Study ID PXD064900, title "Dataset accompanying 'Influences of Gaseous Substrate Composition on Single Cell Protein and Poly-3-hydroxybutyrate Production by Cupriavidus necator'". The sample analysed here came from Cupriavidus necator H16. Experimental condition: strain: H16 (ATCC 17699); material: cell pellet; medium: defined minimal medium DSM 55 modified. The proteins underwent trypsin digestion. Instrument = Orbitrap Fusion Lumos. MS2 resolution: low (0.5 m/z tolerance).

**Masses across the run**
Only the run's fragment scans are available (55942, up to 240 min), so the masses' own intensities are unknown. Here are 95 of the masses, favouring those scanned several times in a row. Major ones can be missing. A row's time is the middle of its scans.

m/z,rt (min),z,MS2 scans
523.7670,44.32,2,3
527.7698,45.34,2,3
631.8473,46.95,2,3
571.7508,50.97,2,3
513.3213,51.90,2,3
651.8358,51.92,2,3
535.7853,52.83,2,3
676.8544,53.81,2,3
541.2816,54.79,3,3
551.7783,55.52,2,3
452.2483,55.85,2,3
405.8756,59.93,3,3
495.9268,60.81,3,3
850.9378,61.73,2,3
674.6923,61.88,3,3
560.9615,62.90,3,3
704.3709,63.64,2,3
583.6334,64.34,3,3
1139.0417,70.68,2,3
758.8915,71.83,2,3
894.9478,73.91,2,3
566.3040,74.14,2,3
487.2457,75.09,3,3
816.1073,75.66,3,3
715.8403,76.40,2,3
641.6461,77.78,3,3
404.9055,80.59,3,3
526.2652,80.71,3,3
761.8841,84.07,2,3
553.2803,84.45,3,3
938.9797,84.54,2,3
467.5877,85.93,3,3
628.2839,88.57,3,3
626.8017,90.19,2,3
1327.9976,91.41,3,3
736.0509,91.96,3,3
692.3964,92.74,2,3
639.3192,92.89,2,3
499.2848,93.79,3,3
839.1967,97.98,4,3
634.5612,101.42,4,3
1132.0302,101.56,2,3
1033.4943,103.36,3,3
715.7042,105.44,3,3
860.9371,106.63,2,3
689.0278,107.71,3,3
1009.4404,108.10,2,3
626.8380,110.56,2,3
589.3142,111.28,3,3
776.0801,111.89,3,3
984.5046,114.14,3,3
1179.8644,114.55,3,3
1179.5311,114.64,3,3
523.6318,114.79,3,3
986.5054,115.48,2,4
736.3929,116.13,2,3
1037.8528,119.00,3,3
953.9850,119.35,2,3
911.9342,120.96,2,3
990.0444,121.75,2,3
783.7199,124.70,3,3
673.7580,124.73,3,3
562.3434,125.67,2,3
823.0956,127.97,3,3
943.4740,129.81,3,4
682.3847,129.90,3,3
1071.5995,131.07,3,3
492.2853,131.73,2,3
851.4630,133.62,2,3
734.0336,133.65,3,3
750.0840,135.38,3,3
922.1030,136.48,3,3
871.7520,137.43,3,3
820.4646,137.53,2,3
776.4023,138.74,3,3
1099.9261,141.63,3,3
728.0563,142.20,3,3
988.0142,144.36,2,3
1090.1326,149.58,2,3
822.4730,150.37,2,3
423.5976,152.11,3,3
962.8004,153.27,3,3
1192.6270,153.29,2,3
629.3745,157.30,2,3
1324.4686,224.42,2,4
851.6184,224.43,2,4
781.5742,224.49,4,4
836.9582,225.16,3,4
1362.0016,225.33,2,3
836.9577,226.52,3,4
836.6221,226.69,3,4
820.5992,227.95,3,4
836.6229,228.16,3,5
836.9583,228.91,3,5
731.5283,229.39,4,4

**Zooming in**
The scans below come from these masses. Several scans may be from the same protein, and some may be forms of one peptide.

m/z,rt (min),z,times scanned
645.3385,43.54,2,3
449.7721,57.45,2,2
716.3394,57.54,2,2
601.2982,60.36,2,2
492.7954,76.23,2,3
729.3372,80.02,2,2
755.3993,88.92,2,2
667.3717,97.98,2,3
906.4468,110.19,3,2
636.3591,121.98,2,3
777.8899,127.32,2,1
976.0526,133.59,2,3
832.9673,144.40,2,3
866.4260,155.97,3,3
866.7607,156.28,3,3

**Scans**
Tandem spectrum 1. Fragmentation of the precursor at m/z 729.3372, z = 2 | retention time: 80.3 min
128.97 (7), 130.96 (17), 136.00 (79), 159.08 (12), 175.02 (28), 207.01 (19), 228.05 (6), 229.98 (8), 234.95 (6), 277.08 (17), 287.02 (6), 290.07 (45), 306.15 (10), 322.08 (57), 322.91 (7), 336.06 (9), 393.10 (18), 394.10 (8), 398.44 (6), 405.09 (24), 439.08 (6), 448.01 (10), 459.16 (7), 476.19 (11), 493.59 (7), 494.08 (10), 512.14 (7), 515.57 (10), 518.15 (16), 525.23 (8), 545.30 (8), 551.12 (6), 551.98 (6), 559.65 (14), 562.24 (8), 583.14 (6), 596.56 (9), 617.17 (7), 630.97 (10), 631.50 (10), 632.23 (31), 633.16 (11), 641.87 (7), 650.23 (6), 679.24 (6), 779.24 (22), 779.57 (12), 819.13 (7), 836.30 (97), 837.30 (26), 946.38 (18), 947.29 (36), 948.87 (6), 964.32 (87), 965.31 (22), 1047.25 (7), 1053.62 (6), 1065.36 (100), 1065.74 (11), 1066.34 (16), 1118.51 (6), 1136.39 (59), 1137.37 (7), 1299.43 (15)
Peak assignments:
175.02 → y1
290.07 → y2
405.09 → y3
518.15 → y4
632.23 → y5
779.24 → y6
836.30 → y7
964.32 → y8
1065.36 → y9
1136.39 → y10
1299.43 → y11
650.23 → y11++
159.08 → b2
322.08 → b3
393.10 → b4
494.08 → b5
679.24 → b7
946.38 → y8-H2O
947.29 → y8-NH3
1118.51 → y10-H2O
559.65 → y10-H2O++
476.19 → b5-H2O
130.96 → a2
136.00 → imm. Y
633.16 → y5 isotope
837.30 → y7 isotope
965.31 → y8 isotope
1137.37 → y10 isotope
Assignment: SAYATQGFNLDDR
Match confidence: confident

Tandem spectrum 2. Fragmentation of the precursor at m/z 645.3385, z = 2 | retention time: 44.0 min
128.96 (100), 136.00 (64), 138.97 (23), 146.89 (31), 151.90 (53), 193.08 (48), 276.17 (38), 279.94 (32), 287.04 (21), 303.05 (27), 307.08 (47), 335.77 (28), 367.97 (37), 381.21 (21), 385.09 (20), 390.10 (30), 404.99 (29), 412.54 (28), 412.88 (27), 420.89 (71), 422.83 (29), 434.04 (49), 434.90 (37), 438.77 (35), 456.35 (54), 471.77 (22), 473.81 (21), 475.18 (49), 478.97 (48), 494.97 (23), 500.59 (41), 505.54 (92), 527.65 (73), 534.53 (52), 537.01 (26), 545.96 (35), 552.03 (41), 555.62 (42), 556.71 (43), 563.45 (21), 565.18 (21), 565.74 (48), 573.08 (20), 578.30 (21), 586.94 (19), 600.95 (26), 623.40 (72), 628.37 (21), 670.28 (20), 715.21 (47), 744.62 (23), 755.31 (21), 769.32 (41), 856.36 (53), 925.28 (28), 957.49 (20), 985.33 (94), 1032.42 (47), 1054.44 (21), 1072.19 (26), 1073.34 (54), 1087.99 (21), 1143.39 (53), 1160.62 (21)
Peak assignments:
146.89 → y1
434.04 → y4
1032.42 → y9
856.36 → b7
985.33 → b8
1143.39 → b10
128.96 → y1-H2O
287.04 → y3-H2O
1054.44 → b9-H2O
Assignment: TRIEQIDESAK
Match confidence: confident

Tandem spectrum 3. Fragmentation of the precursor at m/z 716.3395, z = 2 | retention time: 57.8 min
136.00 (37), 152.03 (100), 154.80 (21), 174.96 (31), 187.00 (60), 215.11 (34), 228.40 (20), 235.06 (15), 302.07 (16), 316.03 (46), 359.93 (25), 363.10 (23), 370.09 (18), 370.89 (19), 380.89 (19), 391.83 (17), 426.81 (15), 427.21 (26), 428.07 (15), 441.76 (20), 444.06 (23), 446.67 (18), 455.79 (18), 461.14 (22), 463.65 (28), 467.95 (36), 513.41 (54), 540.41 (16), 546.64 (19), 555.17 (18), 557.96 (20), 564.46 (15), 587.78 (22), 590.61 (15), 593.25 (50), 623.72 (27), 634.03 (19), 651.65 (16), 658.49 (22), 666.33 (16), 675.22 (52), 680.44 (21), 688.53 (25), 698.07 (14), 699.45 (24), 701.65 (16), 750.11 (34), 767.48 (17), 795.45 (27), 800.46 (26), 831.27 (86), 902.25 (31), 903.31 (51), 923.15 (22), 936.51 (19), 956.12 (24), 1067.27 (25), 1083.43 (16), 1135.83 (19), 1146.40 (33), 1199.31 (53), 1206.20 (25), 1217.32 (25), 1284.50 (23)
Peak assignments:
174.96 → y1
675.22 → y6
831.27 → y8
902.25 → y9
1146.40 → y11
1217.32 → y12
215.11 → b2
187.00 → a2
Assignment: DVADEAGVETAQAR
Match confidence: confident

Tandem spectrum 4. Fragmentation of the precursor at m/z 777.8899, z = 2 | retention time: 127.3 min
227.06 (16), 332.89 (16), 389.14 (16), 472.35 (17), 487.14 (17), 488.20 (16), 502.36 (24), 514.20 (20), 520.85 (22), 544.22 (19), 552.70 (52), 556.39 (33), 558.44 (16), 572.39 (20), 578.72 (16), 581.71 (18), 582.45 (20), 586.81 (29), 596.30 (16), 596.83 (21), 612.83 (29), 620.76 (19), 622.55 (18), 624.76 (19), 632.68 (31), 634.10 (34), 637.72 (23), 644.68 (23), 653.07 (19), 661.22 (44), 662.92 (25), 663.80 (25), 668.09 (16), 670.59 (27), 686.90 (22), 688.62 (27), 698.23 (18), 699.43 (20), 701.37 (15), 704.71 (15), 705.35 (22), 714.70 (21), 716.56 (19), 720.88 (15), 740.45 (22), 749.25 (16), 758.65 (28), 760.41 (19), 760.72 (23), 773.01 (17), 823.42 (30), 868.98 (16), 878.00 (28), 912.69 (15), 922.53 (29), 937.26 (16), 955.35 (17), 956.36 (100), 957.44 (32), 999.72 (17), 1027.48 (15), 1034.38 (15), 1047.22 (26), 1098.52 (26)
Peak assignments: no ion series assigned
Assignment: unidentified

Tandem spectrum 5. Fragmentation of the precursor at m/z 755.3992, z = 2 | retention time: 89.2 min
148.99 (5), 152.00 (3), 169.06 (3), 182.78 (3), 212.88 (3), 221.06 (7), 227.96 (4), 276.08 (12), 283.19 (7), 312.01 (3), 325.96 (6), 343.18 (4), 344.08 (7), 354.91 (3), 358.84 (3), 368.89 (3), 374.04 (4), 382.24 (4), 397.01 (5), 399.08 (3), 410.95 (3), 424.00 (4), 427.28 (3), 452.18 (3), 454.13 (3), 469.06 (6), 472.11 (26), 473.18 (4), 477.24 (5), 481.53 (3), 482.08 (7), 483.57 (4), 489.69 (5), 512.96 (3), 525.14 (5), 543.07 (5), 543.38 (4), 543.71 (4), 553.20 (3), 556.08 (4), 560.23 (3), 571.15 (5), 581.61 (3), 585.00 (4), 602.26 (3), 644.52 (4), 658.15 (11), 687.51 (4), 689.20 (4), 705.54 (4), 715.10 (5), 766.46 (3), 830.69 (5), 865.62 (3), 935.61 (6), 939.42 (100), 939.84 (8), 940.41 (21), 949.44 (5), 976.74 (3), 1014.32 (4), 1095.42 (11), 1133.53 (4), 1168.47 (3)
Peak assignments:
276.08 → y2
658.15 → y6
939.42 → y9
1095.42 → y11
344.08 → b3
472.11 → b5
571.15 → b6
374.04 → y3-NH3
325.96 → b3-H2O
397.01 → b4-H2O
454.13 → b5-H2O
553.20 → b6-H2O
473.18 → b5 isotope
Assignment: EVDAGVPAIVAPDTR
Match confidence: probable

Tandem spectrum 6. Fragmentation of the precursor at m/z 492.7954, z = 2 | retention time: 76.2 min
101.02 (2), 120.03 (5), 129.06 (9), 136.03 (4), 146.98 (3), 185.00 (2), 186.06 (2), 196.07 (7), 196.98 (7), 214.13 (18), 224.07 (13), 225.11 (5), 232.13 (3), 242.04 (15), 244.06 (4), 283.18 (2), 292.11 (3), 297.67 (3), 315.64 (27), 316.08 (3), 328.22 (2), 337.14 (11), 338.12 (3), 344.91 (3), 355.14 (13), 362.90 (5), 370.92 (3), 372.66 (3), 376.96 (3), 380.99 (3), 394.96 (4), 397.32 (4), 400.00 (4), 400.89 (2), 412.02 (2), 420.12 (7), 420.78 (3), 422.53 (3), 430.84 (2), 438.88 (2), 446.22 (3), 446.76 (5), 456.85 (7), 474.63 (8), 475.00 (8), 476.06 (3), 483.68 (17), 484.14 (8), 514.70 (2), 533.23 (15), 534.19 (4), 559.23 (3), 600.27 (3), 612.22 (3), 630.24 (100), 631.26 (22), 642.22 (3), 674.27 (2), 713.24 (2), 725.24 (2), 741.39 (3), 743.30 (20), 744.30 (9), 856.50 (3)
Peak assignments:
232.13 → y2
446.22 → y4
533.23 → y5
630.24 → y6
315.64 → y6++
743.30 → y7
856.50 → y8
242.04 → b2
355.14 → b3
224.07 → b2-H2O
337.14 → b3-H2O
101.02 → a1
214.13 → a2 or y2-H2O
483.68 → p-H2O++
534.19 → y5 isotope
631.26 → y6 isotope
744.30 → y7 isotope
Assignment: QLLPSTIGR
Match confidence: confident

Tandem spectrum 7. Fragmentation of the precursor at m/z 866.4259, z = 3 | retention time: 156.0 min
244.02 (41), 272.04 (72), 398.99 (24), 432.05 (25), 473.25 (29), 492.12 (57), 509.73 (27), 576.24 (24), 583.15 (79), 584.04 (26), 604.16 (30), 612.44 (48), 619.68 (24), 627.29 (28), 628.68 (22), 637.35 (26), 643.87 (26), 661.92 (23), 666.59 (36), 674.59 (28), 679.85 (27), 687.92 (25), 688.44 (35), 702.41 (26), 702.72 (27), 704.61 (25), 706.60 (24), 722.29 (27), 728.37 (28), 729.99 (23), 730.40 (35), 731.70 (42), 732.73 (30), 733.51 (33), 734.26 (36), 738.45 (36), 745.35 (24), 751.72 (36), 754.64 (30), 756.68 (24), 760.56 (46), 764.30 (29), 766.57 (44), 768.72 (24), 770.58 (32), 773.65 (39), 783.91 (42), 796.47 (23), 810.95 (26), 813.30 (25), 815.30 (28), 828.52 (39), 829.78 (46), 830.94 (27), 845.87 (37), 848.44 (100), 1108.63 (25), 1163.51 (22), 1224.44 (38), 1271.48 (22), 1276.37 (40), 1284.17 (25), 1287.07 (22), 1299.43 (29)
Peak assignments:
272.04 → y2
583.15 → y5
730.40 → y6
829.78 → y14++
432.05 → b4
1224.44 → b13
1163.51 → b22++
584.04 → y5 isotope
Assignment: STDQLPGGAILNGNWDEVFPVDPR
Match confidence: probable

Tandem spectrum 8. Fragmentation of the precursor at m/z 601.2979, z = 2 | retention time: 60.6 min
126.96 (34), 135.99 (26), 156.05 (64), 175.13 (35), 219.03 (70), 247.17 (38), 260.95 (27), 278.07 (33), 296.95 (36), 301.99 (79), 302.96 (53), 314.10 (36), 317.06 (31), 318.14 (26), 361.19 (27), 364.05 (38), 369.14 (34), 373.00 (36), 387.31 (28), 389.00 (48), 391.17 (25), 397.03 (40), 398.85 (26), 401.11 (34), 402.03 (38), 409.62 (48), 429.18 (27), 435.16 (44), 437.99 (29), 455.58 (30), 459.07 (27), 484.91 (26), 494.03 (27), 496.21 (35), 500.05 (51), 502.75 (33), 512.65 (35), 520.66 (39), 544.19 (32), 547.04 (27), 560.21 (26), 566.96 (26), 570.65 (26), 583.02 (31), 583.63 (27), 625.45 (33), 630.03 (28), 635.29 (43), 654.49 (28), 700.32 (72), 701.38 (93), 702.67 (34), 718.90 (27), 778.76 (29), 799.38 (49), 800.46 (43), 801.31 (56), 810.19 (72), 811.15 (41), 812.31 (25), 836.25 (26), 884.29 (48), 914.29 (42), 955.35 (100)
Peak assignments:
156.05 → y1
314.10 → y3
700.32 → y7
884.29 → y9
955.35 → y10
247.17 → b2
389.00 → b4
219.03 → a2
361.19 → a4
Assignment: M[Oxidation]VAALVADTSAH
Match confidence: confident

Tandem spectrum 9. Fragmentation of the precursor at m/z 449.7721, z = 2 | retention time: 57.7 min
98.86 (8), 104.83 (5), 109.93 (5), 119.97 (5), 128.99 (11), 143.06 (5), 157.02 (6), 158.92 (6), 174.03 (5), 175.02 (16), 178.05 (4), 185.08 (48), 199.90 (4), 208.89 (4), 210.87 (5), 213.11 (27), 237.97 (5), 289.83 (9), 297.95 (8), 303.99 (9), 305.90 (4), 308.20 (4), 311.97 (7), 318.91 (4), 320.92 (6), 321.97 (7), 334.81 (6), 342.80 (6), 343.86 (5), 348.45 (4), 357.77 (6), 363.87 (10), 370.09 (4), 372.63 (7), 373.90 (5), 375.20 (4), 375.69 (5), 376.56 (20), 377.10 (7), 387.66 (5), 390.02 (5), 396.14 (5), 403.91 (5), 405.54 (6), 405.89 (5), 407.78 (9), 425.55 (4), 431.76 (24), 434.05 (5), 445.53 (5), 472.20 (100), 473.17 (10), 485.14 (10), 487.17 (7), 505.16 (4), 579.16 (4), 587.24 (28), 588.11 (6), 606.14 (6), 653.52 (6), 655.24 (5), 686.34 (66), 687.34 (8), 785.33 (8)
Peak assignments:
175.02 → y1
375.20 → y3
472.20 → y4
587.24 → y5
686.34 → y6
785.33 → y7
213.11 → b2
157.02 → y1-H2O
185.08 → a2
473.17 → y4 isotope
588.11 → y5 isotope
687.34 → y6 isotope
Assignment: IVVDPVTR
Match confidence: confident

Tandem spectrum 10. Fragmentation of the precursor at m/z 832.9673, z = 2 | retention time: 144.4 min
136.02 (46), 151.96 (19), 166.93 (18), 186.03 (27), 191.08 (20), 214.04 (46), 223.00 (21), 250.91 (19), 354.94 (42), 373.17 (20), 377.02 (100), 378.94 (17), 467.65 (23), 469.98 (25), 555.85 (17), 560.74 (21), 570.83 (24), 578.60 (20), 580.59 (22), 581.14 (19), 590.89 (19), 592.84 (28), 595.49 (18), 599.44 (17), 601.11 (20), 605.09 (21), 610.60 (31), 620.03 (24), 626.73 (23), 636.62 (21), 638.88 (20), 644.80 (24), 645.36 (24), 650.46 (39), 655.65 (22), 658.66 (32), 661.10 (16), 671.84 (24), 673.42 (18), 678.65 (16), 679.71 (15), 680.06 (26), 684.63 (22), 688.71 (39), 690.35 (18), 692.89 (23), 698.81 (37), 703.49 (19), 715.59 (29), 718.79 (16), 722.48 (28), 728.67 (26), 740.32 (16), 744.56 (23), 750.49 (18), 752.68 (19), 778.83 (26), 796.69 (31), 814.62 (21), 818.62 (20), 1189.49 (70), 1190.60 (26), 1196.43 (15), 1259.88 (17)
Peak assignments:
581.14 → y5
1189.49 → y11
595.49 → y11++
644.80 → y12++
214.04 → b2
377.02 → b3
186.03 → a2
136.02 → imm. Y
1190.60 → y11 isotope
Assignment: NVYVPDVLAIGTLYK
Match confidence: probable

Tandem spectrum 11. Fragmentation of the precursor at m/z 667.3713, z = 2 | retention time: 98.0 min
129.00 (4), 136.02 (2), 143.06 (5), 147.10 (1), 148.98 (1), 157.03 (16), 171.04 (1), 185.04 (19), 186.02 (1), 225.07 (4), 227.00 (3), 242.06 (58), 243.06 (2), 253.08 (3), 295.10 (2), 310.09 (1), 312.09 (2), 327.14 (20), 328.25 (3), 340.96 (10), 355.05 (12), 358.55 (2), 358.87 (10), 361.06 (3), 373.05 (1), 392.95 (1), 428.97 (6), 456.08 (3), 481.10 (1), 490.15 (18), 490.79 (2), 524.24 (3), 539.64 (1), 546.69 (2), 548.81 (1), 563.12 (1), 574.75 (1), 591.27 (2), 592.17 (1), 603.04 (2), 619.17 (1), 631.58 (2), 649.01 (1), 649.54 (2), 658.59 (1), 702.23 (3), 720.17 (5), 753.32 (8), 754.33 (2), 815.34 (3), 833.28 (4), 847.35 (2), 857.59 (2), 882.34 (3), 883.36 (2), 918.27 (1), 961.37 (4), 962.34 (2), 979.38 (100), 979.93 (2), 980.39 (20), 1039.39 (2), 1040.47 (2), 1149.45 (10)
Peak assignments:
361.06 → y3
524.24 → y4
753.32 → y6
882.34 → y7
979.38 → y8
490.15 → y8++
1149.45 → y10
185.04 → b2
242.06 → b3
355.05 → b4
129.00 → y1-H2O
961.37 → y8-H2O
225.07 → b3-NH3
157.03 → a2
327.14 → a4
136.02 → imm. Y
754.33 → y6 isotope
883.36 → y7 isotope
Assignment: ALGLPETQYTLK
Match confidence: confident

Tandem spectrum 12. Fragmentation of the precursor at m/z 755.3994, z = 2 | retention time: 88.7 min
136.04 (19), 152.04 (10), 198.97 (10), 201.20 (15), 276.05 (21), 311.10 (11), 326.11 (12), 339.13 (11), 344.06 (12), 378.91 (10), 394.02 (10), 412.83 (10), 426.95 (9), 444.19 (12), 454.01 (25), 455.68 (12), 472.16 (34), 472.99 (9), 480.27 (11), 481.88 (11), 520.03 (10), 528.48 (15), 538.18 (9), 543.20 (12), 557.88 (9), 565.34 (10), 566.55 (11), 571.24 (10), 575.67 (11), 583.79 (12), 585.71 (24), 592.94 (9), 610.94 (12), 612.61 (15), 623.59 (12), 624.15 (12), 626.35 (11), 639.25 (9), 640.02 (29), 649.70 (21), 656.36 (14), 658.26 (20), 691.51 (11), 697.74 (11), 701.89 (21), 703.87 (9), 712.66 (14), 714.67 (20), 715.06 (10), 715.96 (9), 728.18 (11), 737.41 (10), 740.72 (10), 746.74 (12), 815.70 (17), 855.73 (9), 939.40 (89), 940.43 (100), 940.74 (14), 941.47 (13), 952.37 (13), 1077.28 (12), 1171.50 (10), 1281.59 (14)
The same precursor as scan 5. Shared peaks include that scan's b3, b5, b6, y2, y6 and y9.
Peak assignments:
276.05 → y2
658.26 → y6
939.40 → y9
583.79 → y12++
1281.59 → y13
344.06 → b3
472.16 → b5
571.24 → b6
326.11 → b3-H2O
444.19 → a5
543.20 → a6
472.99 → b5 isotope
Assignment: EVDAGVPAIVAPDTR
Match confidence: probable

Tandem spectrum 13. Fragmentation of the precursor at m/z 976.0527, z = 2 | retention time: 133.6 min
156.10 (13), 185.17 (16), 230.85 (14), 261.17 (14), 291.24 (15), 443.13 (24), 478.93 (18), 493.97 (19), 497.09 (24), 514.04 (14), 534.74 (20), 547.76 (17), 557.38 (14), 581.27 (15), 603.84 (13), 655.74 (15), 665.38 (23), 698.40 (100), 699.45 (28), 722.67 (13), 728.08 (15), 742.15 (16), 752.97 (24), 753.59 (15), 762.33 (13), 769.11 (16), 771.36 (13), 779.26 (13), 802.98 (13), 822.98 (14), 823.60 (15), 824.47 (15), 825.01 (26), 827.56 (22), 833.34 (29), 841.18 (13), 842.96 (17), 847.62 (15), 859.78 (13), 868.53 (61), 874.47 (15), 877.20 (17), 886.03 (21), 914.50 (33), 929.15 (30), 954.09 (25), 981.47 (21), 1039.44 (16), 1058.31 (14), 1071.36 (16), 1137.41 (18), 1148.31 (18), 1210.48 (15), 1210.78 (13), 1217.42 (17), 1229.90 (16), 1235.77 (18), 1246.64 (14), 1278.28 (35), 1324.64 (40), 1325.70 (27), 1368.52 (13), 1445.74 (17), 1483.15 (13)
Peak assignments:
698.40 → y6
868.53 → y8
981.47 → y9
1210.48 → y11
1324.64 → y12
833.34 → y16++
185.17 → b2
514.04 → b6
497.09 → b6-NH3
1445.74 → b15-H2O
699.45 → y6 isotope
1325.70 → y12 isotope
Assignment: LATGGNLNNDIGLPLTVLR
Match confidence: probable

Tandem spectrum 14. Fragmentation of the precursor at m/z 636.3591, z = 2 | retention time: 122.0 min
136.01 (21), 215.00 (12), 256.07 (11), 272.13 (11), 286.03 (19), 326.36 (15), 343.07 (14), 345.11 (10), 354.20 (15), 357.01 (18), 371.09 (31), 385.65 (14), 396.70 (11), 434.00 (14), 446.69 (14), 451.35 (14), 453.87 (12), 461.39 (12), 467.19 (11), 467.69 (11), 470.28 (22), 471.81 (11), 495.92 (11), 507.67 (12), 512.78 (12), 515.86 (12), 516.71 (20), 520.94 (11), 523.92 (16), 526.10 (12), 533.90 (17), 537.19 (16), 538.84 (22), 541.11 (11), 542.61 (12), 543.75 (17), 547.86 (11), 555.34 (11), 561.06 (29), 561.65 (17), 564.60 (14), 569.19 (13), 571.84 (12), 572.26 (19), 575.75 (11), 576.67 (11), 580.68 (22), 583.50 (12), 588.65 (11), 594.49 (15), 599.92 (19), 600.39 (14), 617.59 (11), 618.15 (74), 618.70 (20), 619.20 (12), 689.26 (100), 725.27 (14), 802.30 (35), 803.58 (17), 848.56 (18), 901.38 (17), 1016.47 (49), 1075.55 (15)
Peak assignments:
272.13 → y2
343.07 → y3
561.06 → y5
618.15 → y6
689.26 → y7
345.11 → y7++
802.30 → y8
901.38 → y9
451.35 → y9++
1016.47 → y10
256.07 → b3
371.09 → b4
470.28 → b5
Assignment: AAIDVLAGFAAPR
Match confidence: confident

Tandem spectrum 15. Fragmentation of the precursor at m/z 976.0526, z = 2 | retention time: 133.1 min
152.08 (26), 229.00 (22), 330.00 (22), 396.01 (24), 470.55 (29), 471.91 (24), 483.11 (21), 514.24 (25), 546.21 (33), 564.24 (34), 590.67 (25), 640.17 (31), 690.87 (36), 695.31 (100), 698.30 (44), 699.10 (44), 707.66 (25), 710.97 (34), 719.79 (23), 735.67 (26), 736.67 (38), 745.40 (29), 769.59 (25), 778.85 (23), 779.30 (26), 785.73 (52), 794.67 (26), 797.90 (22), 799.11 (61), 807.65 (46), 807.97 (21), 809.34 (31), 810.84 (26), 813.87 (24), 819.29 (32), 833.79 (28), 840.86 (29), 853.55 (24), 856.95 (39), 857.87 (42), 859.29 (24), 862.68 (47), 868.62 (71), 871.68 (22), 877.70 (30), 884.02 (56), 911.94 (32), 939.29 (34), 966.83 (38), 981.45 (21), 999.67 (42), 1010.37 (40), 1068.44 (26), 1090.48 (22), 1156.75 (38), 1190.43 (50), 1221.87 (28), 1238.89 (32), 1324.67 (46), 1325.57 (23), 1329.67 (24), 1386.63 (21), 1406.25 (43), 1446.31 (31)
Same precursor as scan 13. The peaks in common include scan 13's b6, y6, y8, y9, y12 and y16++.
Peak assignments:
698.30 → y6
868.62 → y8
981.45 → y9
1324.67 → y12
719.79 → y13++
833.79 → y16++
884.02 → y17++
514.24 → b6
966.83 → p-H2O++
1325.57 → y12 isotope
Assignment: LATGGNLNNDIGLPLTVLR
Match confidence: probable

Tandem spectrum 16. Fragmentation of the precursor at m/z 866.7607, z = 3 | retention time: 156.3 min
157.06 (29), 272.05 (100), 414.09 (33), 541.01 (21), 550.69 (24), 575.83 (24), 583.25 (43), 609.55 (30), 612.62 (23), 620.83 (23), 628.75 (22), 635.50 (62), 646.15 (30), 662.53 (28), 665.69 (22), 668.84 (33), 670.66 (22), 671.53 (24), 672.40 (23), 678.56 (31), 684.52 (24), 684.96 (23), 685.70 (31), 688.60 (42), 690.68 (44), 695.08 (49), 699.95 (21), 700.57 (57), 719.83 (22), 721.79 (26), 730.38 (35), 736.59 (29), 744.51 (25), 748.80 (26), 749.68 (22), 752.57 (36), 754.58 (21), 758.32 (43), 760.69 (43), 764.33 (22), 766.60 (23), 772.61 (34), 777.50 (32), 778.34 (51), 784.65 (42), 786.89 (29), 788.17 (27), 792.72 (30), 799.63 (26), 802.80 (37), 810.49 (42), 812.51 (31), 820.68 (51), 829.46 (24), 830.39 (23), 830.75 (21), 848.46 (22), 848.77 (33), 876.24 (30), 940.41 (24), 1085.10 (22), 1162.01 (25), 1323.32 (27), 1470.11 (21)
Peak assignments:
272.05 → y2
583.25 → y5
730.38 → y6
772.61 → y13++
940.41 → b10
612.62 → b13++
820.68 → b16++
157.06 → y1-H2O
414.09 → b4-H2O or b9++
829.46 → y7 or y14++
Assignment: STDQLPGGAILNGNWDEVFPVDPR at M+1
Match confidence: likely

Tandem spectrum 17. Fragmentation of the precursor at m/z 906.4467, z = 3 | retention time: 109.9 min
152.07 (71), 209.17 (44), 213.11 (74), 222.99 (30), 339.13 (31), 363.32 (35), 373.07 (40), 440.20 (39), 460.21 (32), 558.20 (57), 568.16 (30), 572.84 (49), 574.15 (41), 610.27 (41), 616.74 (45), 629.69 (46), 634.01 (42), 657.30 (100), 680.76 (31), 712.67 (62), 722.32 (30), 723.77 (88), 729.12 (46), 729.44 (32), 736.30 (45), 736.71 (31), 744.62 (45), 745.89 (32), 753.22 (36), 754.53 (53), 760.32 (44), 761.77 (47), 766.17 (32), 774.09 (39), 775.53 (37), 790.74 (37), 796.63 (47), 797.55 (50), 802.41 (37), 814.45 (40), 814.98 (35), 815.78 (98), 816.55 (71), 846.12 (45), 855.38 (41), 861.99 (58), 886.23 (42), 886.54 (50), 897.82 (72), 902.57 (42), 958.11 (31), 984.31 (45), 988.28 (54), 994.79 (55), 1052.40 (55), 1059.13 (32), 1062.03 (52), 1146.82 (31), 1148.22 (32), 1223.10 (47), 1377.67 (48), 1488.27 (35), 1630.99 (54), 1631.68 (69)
Peak assignments:
1631.68 → y15
1146.82 → y22++
213.11 → b2
984.31 → b19++
Assignment: VLVLGDM[Oxidation]GEVGDQGPAFHQEIGAYAK
Match confidence: possible

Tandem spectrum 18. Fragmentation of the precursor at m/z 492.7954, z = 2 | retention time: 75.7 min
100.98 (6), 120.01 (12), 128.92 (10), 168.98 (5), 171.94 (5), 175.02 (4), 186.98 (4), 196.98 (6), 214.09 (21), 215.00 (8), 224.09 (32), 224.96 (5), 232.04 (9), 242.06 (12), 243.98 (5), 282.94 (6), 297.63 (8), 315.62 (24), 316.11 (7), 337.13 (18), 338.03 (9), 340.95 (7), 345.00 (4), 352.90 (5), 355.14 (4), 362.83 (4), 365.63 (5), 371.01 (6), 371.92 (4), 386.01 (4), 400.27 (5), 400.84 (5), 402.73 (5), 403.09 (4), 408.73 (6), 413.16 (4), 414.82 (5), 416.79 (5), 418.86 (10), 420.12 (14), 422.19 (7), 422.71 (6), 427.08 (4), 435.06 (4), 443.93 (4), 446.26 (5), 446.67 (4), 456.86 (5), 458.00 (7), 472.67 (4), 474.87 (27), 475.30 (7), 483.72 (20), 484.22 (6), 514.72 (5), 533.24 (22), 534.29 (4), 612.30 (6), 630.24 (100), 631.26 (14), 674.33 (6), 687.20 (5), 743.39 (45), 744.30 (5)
The same precursor as scan 6. Shared peaks include scan 6's b2, b3, y2, y4, y5, y6, y6++ and y7.
Peak assignments:
175.02 → y1
232.04 → y2
446.26 → y4
533.24 → y5
630.24 → y6
315.62 → y6++
743.39 → y7
242.06 → b2
355.14 → b3
337.13 → b3-H2O
100.98 → a1
214.09 → a2 or y2-H2O
224.09 → b2-H2O or y4++
483.72 → p-H2O++
534.29 → y5 isotope
631.26 → y6 isotope
744.30 → y7 isotope
Assignment: QLLPSTIGR
Match confidence: confident

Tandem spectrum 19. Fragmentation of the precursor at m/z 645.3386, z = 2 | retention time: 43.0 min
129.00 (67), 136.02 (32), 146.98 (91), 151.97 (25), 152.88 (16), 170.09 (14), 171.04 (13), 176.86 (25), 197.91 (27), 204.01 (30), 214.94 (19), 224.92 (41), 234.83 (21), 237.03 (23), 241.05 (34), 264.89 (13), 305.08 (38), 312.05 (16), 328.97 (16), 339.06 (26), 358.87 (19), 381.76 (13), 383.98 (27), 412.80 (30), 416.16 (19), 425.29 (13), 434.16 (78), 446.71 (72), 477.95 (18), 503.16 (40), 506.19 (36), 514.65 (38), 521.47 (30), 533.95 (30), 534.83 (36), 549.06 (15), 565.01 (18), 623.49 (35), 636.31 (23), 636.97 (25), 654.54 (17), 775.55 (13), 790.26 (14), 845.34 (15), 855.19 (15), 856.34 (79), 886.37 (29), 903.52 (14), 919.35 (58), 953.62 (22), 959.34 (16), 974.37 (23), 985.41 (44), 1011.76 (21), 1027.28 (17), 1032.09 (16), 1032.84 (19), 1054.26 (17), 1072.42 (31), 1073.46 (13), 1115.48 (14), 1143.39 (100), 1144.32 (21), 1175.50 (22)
Same precursor as scan 2. Shared peaks include that scan's b7, b8, b10, y1 and y4.
Peak assignments:
146.98 → y1
305.08 → y3
434.16 → y4
549.06 → y5
790.26 → y7
919.35 → y8
856.34 → b7
985.41 → b8
1072.42 → b9
1143.39 → b10
129.00 → y1-H2O
416.16 → y4-H2O
241.05 → b2-NH3
1115.48 → a10
636.31 → p-H2O++
1073.46 → b9 isotope
1144.32 → b10 isotope
Assignment: TRIEQIDESAK
Match confidence: confident

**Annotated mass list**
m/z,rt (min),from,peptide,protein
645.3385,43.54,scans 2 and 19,TRIEQIDESAK,hoxG
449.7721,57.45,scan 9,IVVDPVTR,hoxG
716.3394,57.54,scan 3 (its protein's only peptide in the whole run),DVADEAGVETAQAR,DUF883 domain-containing protein (Q0KA77) (rests on one peptide)
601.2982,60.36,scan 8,M[Oxidation]VAALVADTSAH,murF
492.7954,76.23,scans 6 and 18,QLLPSTIGR,hoxG
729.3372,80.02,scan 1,SAYATQGFNLDDR,hoxG
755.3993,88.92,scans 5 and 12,EVDAGVPAIVAPDTR,murF
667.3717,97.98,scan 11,ALGLPETQYTLK,hoxG
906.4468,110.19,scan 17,VLVLGDM[Oxidation]GEVGDQGPAFHQEIGAYAK (uncertain),"murF, if the peptide is right"
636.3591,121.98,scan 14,AAIDVLAGFAAPR,murF
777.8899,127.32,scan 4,unknown,-
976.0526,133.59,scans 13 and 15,LATGGNLNNDIGLPLTVLR,murF
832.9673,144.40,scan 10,NVYVPDVLAIGTLYK,hoxG
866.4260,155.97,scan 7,STDQLPGGAILNGNWDEVFPVDPR,hoxG
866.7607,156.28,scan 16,STDQLPGGAILNGNWDEVFPVDPR at M+1 (uncertain),"hoxG, if the peptide is right"

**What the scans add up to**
- Scans 1, 2, 6, 7, 9, 10, 11, 18 and 19: 7 peptides of Uptake hydrogenase large subunit (hoxG, P31891). These scans cover residues 2-14, 18-25, 274-288, 317-340, 385-395 and 452-472 of its 618 residues. Scan 16 may belong here too.
- Scans 5, 8, 12, 13, 14 and 15: 4 peptides of UDP-N-acetylmuramoyl-tripeptide--D-alanyl-D-alanine ligase (murF, Q0K6M0). These scans cover residues 75-89, 137-155, 352-364 and 455-466 of its 466 residues. Scan 17 may belong here too.